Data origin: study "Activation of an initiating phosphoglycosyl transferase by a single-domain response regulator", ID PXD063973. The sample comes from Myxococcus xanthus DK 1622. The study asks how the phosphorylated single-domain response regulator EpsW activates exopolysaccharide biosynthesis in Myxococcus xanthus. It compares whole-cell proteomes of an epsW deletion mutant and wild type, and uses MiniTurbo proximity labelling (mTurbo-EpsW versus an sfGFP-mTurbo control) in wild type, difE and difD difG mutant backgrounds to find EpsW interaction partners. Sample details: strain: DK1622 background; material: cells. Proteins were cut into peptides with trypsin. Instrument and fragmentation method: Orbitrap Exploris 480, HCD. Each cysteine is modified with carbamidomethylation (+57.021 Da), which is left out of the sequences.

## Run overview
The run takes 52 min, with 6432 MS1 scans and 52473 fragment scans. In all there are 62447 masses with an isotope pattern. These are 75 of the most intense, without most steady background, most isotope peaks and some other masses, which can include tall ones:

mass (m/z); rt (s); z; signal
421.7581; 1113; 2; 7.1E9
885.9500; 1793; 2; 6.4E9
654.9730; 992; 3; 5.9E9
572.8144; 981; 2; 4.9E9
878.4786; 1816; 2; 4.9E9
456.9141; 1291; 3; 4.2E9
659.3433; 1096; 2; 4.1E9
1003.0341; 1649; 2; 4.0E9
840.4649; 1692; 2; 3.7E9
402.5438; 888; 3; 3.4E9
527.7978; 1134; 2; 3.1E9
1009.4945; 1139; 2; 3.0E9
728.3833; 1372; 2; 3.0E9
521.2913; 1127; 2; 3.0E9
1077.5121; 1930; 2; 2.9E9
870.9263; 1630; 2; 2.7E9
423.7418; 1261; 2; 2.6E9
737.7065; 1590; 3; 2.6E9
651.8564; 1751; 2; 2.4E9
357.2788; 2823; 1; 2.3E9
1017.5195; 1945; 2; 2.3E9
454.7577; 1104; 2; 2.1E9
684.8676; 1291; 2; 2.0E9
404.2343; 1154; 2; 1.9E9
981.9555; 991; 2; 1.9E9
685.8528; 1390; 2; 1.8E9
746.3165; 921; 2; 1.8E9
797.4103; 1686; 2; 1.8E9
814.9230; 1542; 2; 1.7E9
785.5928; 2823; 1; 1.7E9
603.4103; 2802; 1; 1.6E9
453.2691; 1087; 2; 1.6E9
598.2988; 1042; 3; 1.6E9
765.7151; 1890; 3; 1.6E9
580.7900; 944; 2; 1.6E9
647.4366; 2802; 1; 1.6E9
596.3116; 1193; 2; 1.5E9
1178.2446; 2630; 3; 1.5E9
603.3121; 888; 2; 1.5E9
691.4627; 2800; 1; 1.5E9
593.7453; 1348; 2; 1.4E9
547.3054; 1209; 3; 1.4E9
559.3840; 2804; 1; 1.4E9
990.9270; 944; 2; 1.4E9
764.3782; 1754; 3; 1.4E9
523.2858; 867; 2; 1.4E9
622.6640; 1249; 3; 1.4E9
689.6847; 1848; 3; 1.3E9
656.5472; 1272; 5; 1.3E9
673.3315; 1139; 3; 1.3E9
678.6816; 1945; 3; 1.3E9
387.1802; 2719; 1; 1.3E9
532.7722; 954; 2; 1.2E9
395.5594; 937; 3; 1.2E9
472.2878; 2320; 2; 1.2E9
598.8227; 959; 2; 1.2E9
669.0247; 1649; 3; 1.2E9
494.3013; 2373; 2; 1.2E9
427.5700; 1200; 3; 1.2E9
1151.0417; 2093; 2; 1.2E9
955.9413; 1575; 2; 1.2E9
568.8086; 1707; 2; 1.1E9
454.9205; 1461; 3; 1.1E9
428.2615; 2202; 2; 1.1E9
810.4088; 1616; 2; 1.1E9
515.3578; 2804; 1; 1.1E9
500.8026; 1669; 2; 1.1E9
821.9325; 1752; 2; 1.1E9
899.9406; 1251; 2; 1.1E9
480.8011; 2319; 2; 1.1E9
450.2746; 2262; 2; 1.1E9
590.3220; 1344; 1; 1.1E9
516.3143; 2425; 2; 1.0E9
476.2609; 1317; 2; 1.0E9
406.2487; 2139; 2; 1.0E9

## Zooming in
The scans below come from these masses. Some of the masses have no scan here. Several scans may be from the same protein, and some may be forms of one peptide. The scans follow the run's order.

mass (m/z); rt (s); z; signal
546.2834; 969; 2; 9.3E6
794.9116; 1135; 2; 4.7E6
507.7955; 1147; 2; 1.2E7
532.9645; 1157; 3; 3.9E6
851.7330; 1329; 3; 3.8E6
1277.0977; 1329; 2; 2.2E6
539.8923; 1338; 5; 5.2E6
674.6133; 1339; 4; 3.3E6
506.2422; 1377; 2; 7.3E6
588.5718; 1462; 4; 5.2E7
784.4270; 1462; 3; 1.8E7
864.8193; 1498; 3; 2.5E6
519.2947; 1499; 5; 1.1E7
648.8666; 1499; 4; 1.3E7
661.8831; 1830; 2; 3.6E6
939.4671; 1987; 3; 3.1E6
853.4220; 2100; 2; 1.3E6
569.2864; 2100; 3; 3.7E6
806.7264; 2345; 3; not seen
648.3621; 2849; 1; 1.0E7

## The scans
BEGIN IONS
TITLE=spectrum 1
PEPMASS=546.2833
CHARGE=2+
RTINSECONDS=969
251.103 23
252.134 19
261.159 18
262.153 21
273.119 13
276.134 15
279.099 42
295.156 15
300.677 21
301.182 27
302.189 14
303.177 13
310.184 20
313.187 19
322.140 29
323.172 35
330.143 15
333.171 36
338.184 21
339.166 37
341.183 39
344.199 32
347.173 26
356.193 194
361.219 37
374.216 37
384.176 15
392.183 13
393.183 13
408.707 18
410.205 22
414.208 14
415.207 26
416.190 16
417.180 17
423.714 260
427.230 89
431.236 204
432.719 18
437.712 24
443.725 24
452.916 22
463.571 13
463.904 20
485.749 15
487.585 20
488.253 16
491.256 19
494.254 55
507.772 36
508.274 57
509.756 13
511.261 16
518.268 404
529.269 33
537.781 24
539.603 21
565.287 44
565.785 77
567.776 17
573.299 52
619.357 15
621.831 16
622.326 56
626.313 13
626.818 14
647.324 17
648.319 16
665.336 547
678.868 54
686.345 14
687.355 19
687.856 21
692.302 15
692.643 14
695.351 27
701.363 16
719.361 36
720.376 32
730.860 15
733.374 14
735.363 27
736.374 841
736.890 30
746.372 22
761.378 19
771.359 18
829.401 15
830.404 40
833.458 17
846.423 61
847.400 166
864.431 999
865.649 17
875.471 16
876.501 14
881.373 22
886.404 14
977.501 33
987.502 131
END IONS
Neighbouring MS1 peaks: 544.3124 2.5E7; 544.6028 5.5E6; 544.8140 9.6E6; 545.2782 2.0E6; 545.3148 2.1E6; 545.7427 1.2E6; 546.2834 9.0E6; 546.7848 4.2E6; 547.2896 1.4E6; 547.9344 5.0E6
What each peak is: 864.431 y9, 736.374 y8, 665.336 y7, 518.268 y6, 423.714 y9-H2O(2+), 431.236 y5, 356.193 b3, 847.400 y9-NH3, 427.230 b4, 374.216 y4, 339.166 b3-NH3, 333.171 y7(2+), 347.173 internal QAF, 410.205 b4-NH3, 338.184 b3-H2O, 313.187 internal IQA, 432.719 y9(2+), 647.324 y7-H2O, 414.208 y5-NH3, 273.119 internal SGGA
Rank 1: NIQAFSGGAAR [confident, 99%]

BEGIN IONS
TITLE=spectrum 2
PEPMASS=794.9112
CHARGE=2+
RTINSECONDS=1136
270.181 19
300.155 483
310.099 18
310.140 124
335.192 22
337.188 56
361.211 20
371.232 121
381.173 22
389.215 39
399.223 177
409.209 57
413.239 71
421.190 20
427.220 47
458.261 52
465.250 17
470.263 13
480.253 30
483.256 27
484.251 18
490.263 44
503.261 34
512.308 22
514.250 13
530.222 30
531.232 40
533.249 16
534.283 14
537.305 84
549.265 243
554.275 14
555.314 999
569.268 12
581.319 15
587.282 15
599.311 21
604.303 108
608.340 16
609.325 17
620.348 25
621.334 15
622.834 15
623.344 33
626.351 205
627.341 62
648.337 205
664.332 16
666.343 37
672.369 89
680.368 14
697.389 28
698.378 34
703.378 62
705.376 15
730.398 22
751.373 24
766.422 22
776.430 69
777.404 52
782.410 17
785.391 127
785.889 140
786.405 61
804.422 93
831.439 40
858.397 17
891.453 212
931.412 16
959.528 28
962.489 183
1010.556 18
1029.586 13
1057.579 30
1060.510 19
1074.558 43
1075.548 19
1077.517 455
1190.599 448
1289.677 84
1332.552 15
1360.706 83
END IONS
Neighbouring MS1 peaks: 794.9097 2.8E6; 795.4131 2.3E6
What each peak is: 300.155 b3, 1077.517 y11, 1190.599 y12, 891.453 y9, 962.489 y10, 399.223 b4, 371.232 a4, 604.303 y6, 804.422 y8, 1289.677 y13, 1360.706 y14, 413.239 internal EAVL, 627.341 b6, 703.378 y7, 786.405 precursor-NH3(2+), 490.263 y5, 389.215 y4, 698.378 b7, 512.308 b5, 609.325 b6-H2O, 587.282 y6-NH3, 680.368 b7-H2O
Rank 1: VEAVLDASTVNTGNAK [confident, 99%]

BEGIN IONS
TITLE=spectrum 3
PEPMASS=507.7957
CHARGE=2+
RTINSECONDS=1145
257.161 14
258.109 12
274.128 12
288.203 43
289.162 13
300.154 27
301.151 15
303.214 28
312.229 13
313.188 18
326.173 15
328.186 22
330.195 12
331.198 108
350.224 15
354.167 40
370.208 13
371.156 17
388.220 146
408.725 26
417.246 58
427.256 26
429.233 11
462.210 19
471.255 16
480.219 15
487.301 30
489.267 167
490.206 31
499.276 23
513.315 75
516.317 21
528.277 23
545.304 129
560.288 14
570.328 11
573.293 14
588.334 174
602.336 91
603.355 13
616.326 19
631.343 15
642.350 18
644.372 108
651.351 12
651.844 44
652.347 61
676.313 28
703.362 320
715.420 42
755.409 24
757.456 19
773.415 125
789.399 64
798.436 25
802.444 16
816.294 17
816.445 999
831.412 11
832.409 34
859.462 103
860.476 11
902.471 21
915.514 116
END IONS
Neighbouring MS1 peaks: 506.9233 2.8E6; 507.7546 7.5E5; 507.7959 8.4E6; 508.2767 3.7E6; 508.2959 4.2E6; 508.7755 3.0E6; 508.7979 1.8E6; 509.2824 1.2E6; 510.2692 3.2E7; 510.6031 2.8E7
What each peak is: 816.445 y8, 703.362 y7, 588.334 y6, 489.267 y5, 388.220 y4, 915.514 y9, 331.198 y3, 408.725 y8(2+), 427.256 b4, 798.436 y8-H2O, 328.186 internal VLD, 313.188 y3-H2O, 471.255 y5-H2O, 312.229 b3, 370.208 y4-H2O, 429.233 internal LDVT, 570.328 y6-H2O
Rank 1: VVLDVTGPSK [confident, 99%]

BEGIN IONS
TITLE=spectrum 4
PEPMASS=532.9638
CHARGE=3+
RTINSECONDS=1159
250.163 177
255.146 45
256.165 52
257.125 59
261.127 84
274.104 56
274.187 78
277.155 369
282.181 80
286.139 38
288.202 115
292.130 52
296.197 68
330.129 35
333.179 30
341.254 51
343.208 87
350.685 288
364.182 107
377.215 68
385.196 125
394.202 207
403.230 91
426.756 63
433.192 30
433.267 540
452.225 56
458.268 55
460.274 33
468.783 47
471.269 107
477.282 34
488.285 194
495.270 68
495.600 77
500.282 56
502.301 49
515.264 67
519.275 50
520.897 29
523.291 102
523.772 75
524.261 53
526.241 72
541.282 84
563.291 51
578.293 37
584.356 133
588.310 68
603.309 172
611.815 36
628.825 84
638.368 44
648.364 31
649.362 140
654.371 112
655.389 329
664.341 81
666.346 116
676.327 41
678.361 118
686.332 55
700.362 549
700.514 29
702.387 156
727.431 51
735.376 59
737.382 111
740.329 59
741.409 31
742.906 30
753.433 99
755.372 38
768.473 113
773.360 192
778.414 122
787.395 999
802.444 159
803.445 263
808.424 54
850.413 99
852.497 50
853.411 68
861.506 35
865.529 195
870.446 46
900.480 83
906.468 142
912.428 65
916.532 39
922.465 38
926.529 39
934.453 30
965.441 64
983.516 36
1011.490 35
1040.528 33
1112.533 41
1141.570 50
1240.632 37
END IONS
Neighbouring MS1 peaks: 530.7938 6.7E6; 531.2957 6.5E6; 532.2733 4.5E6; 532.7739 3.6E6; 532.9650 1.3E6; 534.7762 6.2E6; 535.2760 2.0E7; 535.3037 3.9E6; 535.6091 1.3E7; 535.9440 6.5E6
What each peak is: 250.163 b5(2+), 678.361 y13(2+), 471.269 b9-H2O(2+), 628.825 y12(2+), 495.600 y14(3+) 13C, 853.411 y8-NH3, 495.270 y14(3+), 341.254 b3, 727.431 b7, 870.446 y8, 638.368 y6, 578.293 y11(2+), 983.516 y9, 741.409 b14(2+)
Rank 1: LKVTGDLTMHGVTKP [possible, 45%]

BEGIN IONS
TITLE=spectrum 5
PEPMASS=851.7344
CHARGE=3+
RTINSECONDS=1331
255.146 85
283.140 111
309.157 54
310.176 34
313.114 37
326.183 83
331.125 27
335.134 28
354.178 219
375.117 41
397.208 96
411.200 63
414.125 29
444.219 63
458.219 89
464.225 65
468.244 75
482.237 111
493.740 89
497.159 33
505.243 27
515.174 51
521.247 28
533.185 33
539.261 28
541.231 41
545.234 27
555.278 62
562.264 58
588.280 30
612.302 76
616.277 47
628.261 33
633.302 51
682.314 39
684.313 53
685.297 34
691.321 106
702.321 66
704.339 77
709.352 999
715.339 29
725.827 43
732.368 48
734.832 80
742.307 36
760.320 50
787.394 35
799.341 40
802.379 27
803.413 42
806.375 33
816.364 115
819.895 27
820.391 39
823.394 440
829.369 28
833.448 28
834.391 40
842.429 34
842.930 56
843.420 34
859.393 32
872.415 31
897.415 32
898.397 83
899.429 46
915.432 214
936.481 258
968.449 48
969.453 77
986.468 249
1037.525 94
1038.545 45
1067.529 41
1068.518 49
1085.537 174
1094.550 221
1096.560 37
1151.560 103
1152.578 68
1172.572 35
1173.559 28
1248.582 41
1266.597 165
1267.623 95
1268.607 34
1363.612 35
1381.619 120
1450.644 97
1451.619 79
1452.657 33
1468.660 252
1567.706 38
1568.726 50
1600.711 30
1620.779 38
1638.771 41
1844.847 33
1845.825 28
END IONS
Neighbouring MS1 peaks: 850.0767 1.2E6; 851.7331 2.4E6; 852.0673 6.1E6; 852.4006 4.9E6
What each peak is: 709.352 y7, 823.394 y8, 936.481 y9, 1468.660 y15, 986.468 b12, 1094.550 y11, 354.178 b5, 915.432 b11, 1085.537 b13, 1266.597 y13, 1381.619 y14, 816.364 b10, 283.140 b4, 482.237 b7, 691.321 y14(2+), 1151.560 y12, 1450.644 y15-H2O, 397.208 y3, 1037.525 y10, 255.146 a4, 898.397 b11-NH3, 326.183 a5, 734.832 y15(2+), 1451.619 y15-NH3, 969.453 b12-NH3, 612.302 y6, 468.244 y4, 702.321 b9, 464.225 b7-H2O, 411.200 b6, 555.278 y5, 684.313 b9-H2O, 1068.518 b13-NH3, 968.449 b12-H2O, 725.827 y15-H2O(2+), 1638.771 y17, 1248.582 y27(2+), 1067.529 b13-H2O, 375.117 internal SDN(deam)G, 799.341 b10-NH3, 820.391 y17(2+) 13C, 682.314 y14-H2O(2+), 1567.706 y16, 1363.612 y14-H2O, 1172.572 b14, 310.176 y2, 1844.847 b21, 806.375 y8-NH3, 897.415 b11-H2O, 521.247 b8-H2O, 539.261 b8, 335.134 internal GYN, 331.125 internal N(deam)GGT, 819.895 y17(2+)
Rank 1: GGPAAGAGYNVAVSDN(deam)GGTLNPGSASYK [confident, 99%]

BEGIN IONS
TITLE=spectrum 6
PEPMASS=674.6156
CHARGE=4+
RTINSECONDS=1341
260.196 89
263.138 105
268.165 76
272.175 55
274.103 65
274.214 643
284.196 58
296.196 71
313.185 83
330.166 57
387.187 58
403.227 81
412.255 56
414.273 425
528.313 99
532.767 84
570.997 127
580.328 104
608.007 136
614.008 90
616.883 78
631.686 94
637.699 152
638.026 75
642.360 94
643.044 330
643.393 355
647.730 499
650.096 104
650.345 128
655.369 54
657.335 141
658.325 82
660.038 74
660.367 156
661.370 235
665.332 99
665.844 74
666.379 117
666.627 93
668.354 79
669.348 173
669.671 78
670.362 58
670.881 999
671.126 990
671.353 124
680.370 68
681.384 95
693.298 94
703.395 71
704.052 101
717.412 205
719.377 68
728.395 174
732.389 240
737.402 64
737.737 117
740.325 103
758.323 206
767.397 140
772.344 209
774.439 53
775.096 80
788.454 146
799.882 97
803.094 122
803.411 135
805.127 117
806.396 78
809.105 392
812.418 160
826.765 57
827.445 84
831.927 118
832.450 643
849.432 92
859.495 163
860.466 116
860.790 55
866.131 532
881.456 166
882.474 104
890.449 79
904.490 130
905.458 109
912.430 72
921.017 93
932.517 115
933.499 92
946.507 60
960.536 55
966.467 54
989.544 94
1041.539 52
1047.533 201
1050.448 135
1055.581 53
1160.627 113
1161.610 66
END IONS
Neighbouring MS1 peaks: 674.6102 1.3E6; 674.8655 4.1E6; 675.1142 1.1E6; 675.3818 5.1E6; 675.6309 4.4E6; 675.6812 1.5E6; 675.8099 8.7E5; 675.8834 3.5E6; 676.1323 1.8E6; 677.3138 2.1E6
What each peak is: 670.881 y13-H2O(2+), 832.450 y24(3+), 866.131 y25(3+), 732.389 y7, 1047.533 y10, 728.395 y14(2+), 669.348 b13(2+), 660.367 y19(3+) 13C, 671.353 y13-NH3(2+), 737.737 y21(3+) 13C, 932.517 y9, 1160.627 y11, 882.474 b17(2+), 989.544 y19(2+), 921.017 y18(2+), 313.185 internal PSK, 775.096 y22(3+), 660.038 y19(3+), 912.430 b9, 296.196 internal PVV, 274.103 internal TGD, 737.402 y21(3+), 387.187 internal TGDL, 670.362 precursor-NH3(4+), 330.166 internal DLT, 655.369 b19(3+)
Rank 1: VTGDLTMHGVTKPVVLDVTGPSKESK [confident, 99%]

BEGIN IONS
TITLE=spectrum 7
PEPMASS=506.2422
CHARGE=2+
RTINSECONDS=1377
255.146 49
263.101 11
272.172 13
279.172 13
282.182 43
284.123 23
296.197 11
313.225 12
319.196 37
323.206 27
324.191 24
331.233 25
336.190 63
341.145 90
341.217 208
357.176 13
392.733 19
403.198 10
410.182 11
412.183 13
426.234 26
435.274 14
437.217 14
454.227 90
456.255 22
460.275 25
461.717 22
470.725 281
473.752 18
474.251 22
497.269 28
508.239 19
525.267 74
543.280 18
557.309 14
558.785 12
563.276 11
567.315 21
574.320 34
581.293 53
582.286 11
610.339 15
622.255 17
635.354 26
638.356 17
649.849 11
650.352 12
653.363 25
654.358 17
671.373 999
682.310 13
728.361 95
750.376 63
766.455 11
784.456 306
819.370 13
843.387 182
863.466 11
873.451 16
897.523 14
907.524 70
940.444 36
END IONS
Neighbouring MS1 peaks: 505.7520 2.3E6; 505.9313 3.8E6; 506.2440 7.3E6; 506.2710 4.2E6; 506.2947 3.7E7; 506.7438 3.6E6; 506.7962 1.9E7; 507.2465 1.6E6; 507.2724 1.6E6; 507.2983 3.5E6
What each peak is: 470.725 y8(2+), 843.387 y7, 728.361 y6, 581.293 y5, 319.196 y3, 940.444 y8, 284.123 b3, 461.717 y8-H2O(2+), 622.255 internal PDFFD, 563.276 y5-H2O
Rank 1: APDFFDTAK [confident, 99%]
Another precursor seems to contribute: NLIPNELAK (2+, m/z 506.30): 331.233 y3, 341.217 b3, 460.275 y4, 574.320 y5, 671.373 y6, 784.456 y7

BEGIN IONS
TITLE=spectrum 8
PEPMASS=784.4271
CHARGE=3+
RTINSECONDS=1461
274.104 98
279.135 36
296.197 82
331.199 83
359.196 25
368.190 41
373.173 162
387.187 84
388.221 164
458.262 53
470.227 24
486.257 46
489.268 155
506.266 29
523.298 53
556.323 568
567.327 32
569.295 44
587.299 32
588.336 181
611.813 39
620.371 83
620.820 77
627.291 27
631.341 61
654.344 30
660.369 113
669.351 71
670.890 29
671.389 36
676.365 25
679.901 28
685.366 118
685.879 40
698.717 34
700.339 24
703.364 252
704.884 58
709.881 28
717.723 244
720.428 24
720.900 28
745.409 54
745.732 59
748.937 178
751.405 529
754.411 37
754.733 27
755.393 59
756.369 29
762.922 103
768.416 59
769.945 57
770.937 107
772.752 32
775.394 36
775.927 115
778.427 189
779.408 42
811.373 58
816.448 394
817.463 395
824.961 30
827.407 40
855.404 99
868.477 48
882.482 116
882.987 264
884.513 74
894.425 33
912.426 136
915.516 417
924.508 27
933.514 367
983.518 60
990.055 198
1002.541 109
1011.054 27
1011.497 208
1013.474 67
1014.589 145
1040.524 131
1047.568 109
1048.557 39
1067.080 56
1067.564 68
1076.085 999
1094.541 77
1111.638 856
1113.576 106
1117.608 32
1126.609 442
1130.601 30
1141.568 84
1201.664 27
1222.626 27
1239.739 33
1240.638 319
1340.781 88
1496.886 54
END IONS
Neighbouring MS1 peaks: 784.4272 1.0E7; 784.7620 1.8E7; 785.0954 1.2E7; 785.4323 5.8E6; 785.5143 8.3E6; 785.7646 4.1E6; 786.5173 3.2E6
Against scan 6, this peptide measures about 344.17 Da lighter. Shared peaks include that scan's b9, b13(2+) and b17(2+). Moved by the same mass, divided by the ion's charge: that scan's y7 to 388.221 (y4 here), y9 to 588.336 (y6 here), y10 to 703.364 (y7 here), y11 to 816.448 (y8 here), y18(2+) to 748.937 (y15(2+) here).
What each peak is: 1076.085 y21(2+), 1111.638 y11, 556.323 y11(2+), 751.405 y22(3+), 1126.609 y22(2+), 915.516 y9, 817.463 y16(2+), 816.448 y8, 933.514 y18(2+), 1240.638 b12, 882.987 y17(2+), 703.364 y7, 717.723 y21(3+), 1011.497 b10, 990.055 y19(2+), 778.427 precursor-H2O(3+), 588.336 y6, 748.937 y15(2+), 388.221 y4, 373.173 b4, 489.268 y5, 1014.589 y10, 912.426 b9, 882.482 b17(2+), 1047.568 y20(2+), 855.404 b8, 274.104 internal TGD, 1340.781 y13, 387.187 internal TGDL, 620.371 y12(2+), 331.199 y3, 296.197 internal PVV, 1094.541 b11-H2O, 620.820 b12(2+), 669.351 b13(2+), 1067.564 y21-NH3(2+), 768.416 b15(2+), 1067.080 y21-H2O(2+), 1496.886 y15, 458.262 y9(2+), 486.257 b5, 569.295 b6-H2O, 827.407 a8, 611.813 b12-H2O(2+), 671.389 y13(2+) 13C, 698.717 y20(3+), 1239.739 y12, 894.425 b9-H2O, 1117.608 y22-H2O(2+), 587.299 b6, 824.961 b16(2+), 670.890 y13(2+), 709.881 b14-H2O(2+), 924.508 y18-H2O(2+), 1222.626 b12-H2O, 720.428 y14(2+), 700.339 b7-H2O
Rank 1: VTGDLTMHGVTKPVVLDVTGPSK [confident, 99%]

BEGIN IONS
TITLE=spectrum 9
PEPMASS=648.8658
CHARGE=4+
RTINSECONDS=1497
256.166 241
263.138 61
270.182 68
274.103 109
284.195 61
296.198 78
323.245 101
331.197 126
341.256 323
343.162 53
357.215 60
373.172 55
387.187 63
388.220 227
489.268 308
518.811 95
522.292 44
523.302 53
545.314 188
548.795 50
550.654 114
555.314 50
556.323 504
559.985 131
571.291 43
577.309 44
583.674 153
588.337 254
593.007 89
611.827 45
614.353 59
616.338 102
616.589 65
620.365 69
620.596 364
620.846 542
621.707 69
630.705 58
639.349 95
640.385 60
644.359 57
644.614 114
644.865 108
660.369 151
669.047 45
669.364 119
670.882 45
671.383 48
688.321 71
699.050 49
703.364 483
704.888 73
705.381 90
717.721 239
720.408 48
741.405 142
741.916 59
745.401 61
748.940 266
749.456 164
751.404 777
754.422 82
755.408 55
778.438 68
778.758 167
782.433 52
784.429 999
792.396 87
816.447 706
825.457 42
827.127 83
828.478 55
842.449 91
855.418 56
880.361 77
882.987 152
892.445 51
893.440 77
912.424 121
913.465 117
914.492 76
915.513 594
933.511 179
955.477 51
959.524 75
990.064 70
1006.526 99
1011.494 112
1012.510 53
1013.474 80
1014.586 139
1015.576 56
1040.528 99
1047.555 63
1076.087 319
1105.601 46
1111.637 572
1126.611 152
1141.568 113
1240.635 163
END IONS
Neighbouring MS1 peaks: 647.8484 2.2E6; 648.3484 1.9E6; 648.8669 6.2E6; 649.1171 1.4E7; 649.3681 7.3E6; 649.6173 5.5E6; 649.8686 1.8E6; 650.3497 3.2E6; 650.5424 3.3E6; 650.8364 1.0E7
Against scan 8, the neutral mass is about 241.17 Da heavier. The peaks in common include scan 8's y17(2+), y18(2+), y19(2+), y20(2+), y21(2+), y21(3+), y22(2+) and y22(3+). Moved by the same mass, divided by the ion's charge: scan 8's b4 to 614.353 (b6 here), b6 to 828.478 (b8 here), b12(2+) to 741.405 (b14(2+) here).
What each peak is: 784.429 y23(3+), 751.404 y22(3+), 816.447 y8, 915.513 y9, 1111.637 y11, 620.846 y24(4+) 13C, 556.323 y11(2+), 703.364 y7, 620.596 y24(4+), 341.256 b3, 1076.087 y21(2+), 489.268 y5, 748.940 y15(2+), 588.337 y6, 717.721 y21(3+), 388.220 y4, 545.314 y16(3+), 933.511 y18(2+), 1126.611 y22(2+), 882.987 y17(2+), 660.369 y19(3+), 741.405 b14(2+), 1014.586 y10, 559.985 b16(3+), 331.197 y3, 644.614 precursor-NH3(4+), 274.103 internal TGD, 644.865 precursor-NH3(4+) 13C, 323.245 b3-H2O, 593.007 b17(3+), 827.127 y24(3+), 296.198 internal PVV, 959.524 b9, 990.064 y19(2+), 620.365 y12(2+), 387.187 internal TGDL, 1047.555 y20(2+), 614.353 b6, 630.705 b18(3+), 644.359 precursor-H2O(4+), 373.172 internal VTGD, 828.478 b8, 343.162 internal TGPS, 548.795 b10(2+), 669.047 b19(3+), 577.309 b11(2+)
Rank 1: LKVTGDLTMHGVTKPVVLDVTGPSK [confident, 99%]

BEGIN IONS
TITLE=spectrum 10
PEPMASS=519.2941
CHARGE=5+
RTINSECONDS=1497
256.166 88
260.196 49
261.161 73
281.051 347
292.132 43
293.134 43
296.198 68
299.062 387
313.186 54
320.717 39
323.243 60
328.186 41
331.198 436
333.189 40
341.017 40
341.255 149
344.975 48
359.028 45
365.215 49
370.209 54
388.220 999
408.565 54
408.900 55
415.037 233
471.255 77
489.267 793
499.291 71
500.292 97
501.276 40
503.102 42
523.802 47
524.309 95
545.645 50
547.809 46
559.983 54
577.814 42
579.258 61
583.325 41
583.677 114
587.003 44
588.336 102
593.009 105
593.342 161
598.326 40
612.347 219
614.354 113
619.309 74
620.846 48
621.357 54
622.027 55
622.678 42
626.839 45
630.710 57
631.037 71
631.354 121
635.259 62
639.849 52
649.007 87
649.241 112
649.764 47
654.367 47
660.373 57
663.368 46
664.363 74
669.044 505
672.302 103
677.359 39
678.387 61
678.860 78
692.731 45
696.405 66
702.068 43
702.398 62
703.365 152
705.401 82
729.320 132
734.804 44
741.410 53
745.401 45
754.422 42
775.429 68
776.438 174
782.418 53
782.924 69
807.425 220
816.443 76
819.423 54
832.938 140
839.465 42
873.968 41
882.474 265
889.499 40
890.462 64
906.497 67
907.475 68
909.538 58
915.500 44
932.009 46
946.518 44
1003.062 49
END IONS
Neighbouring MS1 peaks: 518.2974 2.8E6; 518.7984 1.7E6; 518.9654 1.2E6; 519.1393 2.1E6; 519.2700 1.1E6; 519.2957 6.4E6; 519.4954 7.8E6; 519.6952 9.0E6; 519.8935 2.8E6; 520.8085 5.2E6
The same neutral mass as scan 9, in a different charge state and at about the same time. Recurring here: that scan's b19(3+), y3, y4, y5, y6, y7, y8 and y19(3+).
What each peak is: 388.220 y4, 489.267 y5, 669.044 b19(3+), 331.198 y3, 593.342 b17(3+) 13C, 703.365 y7, 341.255 b3, 614.354 b6, 593.009 b17(3+), 588.336 y6, 524.309 internal PVVLD, 471.255 y5-H2O, 816.443 y8, 296.198 internal PVV, 702.398 b20(3+) 13C, 323.243 b3-H2O, 660.373 y19(3+), 370.209 y4-H2O, 313.186 y3-H2O, 559.983 b16(3+), 741.410 b14(2+), 1003.062 b19(2+), 547.809 y11-NH3(2+), 626.839 b12(2+), 702.068 b20(3+), 622.678 y18(3+), 839.465 b16(2+), 328.186 internal VLD, 677.359 b13(2+)
Rank 1: LKVTGDLTMHGVTKPVVLDVTGPSK [confident, 99%]

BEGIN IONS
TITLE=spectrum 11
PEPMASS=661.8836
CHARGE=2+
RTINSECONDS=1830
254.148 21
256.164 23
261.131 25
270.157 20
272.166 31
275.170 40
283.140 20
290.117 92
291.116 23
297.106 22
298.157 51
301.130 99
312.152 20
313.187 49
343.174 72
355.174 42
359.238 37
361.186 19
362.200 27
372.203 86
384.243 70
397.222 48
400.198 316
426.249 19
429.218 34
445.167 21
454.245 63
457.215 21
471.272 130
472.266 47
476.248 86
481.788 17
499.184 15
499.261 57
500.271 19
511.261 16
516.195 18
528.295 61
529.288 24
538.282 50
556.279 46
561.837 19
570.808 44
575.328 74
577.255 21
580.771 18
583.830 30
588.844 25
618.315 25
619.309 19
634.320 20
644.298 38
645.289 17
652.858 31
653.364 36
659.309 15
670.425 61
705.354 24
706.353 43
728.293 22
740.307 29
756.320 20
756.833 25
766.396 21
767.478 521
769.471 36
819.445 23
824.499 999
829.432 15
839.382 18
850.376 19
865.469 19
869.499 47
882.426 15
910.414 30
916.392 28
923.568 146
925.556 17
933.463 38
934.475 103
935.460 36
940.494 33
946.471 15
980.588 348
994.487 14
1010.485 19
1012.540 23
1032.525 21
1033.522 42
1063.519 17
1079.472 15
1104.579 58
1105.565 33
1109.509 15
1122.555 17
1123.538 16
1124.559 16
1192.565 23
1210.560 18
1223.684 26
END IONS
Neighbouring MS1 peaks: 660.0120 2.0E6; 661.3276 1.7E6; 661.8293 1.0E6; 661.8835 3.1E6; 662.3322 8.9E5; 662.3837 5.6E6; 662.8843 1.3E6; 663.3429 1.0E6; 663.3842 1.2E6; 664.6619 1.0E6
What each peak is: 824.499 y8, 767.478 y7, 980.588 y10, 400.198 b4, 923.568 y9, 471.272 a5, 301.130 internal GWG, 372.203 a4, 575.328 y11-NH3(2+), 343.174 b3, 384.243 y7(2+), 670.425 y6, 499.261 b5, 538.282 b6-H2O, 359.238 y3, 653.364 precursor-NH3(2+), 583.830 y11(2+), 1223.684 y12, 254.148 internal VGP, 481.788 y10-H2O(2+)
Rank 1: VGWGVGPPTIIAR [confident, 99%]
Another precursor seems to contribute: SMAVDLAMEVAGK (2+, m/z 661.33): 275.170 y3, 290.117 b3, 634.320 y6, 705.354 y7

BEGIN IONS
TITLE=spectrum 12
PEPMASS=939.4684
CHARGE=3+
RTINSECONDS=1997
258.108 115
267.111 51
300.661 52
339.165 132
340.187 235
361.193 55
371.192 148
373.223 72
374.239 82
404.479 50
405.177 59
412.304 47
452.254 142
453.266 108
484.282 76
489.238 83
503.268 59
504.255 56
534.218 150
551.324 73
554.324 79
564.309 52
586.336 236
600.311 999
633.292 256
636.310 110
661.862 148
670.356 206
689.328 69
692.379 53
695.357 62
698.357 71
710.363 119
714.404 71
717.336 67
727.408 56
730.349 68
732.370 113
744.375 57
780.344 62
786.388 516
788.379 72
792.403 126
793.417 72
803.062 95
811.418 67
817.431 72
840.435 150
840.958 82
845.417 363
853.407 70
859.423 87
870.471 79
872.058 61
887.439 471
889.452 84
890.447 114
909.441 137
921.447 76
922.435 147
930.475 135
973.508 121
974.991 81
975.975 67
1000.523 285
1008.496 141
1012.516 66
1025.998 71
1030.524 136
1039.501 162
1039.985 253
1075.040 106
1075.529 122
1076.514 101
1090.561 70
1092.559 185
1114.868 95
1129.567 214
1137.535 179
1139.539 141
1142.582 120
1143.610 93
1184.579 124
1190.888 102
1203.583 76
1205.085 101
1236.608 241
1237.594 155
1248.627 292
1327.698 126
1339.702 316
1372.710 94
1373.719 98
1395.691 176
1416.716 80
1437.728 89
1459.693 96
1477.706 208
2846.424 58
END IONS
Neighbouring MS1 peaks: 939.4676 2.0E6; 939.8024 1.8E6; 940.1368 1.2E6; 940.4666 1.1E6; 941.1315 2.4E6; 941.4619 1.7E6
What each peak is: 600.311 y6, 786.388 y7, 887.439 y8, 1339.702 y12, 1000.523 y9, 633.292 b6, 340.187 internal PLE, 1129.567 y10, 1477.706 b15, 670.356 y12(2+), 1092.559 y21(2+), 534.218 b5, 1184.579 b23-NH3(2+), 258.108 internal GEA, 1459.693 b15-H2O, 373.223 internal PFK, 730.349 b7, 405.177 b4, 300.661 y6(2+)
Rank 1: AFEGEVPFKGEAGGTPLELTWPAAEGR [probable, 90%]

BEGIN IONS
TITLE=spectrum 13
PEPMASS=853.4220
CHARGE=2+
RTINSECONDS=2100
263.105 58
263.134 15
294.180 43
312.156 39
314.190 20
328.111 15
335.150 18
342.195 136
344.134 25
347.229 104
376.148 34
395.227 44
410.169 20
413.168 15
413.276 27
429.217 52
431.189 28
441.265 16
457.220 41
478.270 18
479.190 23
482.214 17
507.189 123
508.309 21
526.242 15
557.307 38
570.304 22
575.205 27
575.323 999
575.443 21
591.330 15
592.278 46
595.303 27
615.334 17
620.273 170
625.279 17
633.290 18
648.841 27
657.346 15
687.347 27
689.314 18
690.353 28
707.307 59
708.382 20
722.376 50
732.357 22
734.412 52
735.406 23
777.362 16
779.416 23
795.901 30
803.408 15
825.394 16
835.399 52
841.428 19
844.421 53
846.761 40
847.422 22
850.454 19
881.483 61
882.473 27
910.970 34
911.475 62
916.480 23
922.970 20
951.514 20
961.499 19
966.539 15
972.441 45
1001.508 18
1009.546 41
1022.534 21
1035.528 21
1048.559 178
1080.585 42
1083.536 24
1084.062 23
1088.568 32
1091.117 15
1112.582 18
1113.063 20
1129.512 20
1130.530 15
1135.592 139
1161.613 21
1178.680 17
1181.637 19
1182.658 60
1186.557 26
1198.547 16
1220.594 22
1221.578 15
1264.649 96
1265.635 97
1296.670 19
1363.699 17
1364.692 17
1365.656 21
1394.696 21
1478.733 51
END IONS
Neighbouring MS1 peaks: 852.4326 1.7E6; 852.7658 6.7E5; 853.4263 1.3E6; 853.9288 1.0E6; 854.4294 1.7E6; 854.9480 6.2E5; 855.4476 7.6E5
What each peak is: 507.189 b4-H2O, 881.483 y7, 263.105 b2, 844.421 precursor-H2O(2+), 734.412 y6, 722.376 y12(2+), 972.441 b8, 395.227 y3, 294.180 y2, 795.901 y13(2+), 648.841 y11(2+), 508.309 y4, 410.169 b3, 1296.670 y11, 1181.637 y10, 1198.547 b10, 825.394 b7, 591.330 y10(2+), 526.242 b9-H2O(2+)
Rank 1: DFFDTAKFPEITFK [probable, 90%]

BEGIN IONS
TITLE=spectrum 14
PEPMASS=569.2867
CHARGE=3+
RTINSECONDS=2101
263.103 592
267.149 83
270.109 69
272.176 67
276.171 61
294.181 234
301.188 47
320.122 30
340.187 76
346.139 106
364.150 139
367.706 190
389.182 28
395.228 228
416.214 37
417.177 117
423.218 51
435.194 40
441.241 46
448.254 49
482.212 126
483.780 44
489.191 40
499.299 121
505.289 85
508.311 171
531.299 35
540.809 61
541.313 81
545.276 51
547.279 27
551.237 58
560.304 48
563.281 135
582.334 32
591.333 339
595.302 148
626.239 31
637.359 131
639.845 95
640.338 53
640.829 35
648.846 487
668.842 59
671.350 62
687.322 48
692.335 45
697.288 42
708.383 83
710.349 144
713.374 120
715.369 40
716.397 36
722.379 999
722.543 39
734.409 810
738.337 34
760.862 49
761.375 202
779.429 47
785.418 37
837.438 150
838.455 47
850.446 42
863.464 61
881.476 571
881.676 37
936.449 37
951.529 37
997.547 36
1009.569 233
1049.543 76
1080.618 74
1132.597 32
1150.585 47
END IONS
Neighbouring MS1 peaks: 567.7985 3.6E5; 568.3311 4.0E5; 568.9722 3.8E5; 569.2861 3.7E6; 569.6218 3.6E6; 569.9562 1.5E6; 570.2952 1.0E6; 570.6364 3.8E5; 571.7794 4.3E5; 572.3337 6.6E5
Same neutral mass as scan 13, in a different charge state and at about the same time. Recurring here: that scan's y2, y3, y4, y6, y7, y10(2+), y11(2+) and y12(2+).
What each peak is: 722.379 y12(2+), 734.409 y6, 263.103 b2, 881.476 y7, 648.846 y11(2+), 591.333 y10(2+), 294.181 y2, 1009.569 y8, 395.228 y3, 367.706 y6(2+), 508.311 y4, 364.150 internal FDT, 563.281 precursor-H2O(3+), 637.359 y5, 713.374 y12-H2O(2+), 346.139 internal FDT-H2O, 639.845 y11-H2O(2+), 505.289 y8(2+), 541.313 y9(2+) 13C, 340.187 internal PEI, 1080.618 y9, 276.171 y2-H2O, 863.464 y7-H2O, 540.809 y9(2+), 640.338 y11-NH3(2+), 448.254 internal TAKF, 301.188 internal TAK, 441.241 y7(2+), 697.288 b6, 416.214 internal DTAK, 716.397 y6-H2O, 626.239 b5
Rank 1: DFFDTAKFPEITFK [confident, 99%]

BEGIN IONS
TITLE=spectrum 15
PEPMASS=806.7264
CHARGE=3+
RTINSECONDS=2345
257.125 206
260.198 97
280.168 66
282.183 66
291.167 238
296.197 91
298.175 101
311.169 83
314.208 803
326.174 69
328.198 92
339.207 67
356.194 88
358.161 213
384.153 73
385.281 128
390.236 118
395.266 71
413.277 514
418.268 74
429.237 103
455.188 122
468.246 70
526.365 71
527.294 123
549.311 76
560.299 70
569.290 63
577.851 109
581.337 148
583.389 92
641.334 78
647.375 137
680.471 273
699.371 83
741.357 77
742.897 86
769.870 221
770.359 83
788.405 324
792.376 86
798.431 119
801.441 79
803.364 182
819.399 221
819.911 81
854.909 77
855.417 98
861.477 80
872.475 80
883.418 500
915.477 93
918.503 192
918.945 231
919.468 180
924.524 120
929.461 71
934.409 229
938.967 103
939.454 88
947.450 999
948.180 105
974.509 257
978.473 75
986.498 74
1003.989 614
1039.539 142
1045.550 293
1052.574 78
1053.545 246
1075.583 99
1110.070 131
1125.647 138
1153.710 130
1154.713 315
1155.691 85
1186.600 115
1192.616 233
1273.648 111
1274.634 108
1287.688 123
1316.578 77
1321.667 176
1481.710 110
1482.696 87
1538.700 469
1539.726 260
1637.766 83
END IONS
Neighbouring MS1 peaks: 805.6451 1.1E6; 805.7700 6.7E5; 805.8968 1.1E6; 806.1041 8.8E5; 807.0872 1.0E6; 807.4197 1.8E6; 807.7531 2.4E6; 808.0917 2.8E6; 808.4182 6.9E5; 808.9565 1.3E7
What each peak is: 291.167 y5(2+), 934.409 b9, 803.364 b8, 581.337 y5, 1039.539 y9, 924.524 y8, 1186.600 y10, 1273.648 y11, 260.198 y2, 418.268 y4, 929.461 y17(2+)
Rank 1: FPDAESGVMPLSFDTELYGTLK as its M+1 isotope [probable, 90%]

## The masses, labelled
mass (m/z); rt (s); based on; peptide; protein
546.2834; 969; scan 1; NIQAFSGGAAR; Lipoprotein (Q1CXV4)
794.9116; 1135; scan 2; VEAVLDASTVNTGNAK; YceI-like family protein (Q1D009)
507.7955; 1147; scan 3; VVLDVTGPSK; YceI-like family protein (Q1D009)
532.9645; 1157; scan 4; LKVTGDLTMHGVTKP (only a guess); YceI-like family protein (Q1D009), if the peptide is right
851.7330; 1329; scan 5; GGPAAGAGYNVAVSDN(deam)GGTLNPGSASYK; Lipoprotein (Q1CXV4)
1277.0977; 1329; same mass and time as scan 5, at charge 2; GGPAAGAGYNVAVSDN(deam)GGTLNPGSASYK; Lipoprotein (Q1CXV4)
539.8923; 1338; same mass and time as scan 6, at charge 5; VTGDLTMHGVTKPVVLDVTGPSKESK; YceI-like family protein (Q1D009)
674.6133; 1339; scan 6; VTGDLTMHGVTKPVVLDVTGPSKESK; YceI-like family protein (Q1D009)
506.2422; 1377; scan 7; APDFFDTAK; YceI-like family protein (Q1D009)
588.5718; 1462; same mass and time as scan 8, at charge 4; VTGDLTMHGVTKPVVLDVTGPSK; YceI-like family protein (Q1D009)
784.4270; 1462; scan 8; VTGDLTMHGVTKPVVLDVTGPSK; YceI-like family protein (Q1D009)
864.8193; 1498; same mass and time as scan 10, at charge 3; LKVTGDLTMHGVTKPVVLDVTGPSK; YceI-like family protein (Q1D009)
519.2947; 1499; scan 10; LKVTGDLTMHGVTKPVVLDVTGPSK; YceI-like family protein (Q1D009)
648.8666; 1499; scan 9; LKVTGDLTMHGVTKPVVLDVTGPSK; YceI-like family protein (Q1D009)
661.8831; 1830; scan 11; VGWGVGPPTIIAR; Aminotransferase, class I (Q1DEX3)
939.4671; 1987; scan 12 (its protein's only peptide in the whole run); AFEGEVPFKGEAGGTPLELTWPAAEGR; OmpA family protein (Q1D389) (rests on one peptide)
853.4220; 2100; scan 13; DFFDTAKFPEITFK; YceI-like family protein (Q1D009)
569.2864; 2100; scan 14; DFFDTAKFPEITFK; YceI-like family protein (Q1D009)
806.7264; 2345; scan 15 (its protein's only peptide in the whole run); FPDAESGVMPLSFDTELYGTLK as its M+1 isotope; OmpA family protein (Q1D389) (rests on one peptide)
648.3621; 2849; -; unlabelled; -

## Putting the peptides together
- Scans 1 and 5: 2 peptides of Lipoprotein (MXAN_6652, Q1CXV4). These scans cover residues 77-104 and 113-123 of its 208 residues.
- Scans 2, 3, 6, 7, 8, 9, 10, 13 and 14: 7 peptides of YceI-like family protein (MXAN_5877, Q1D009). These scans cover residues 68-83, 90-105 and 117-144 of its 204 residues. Scan 4 may belong here too.
- Scans 12 and 15: 2 peptides of OmpA family protein (MXAN_4722, Q1D389). These scans cover residues 142-163 and 201-227 of its 386 residues.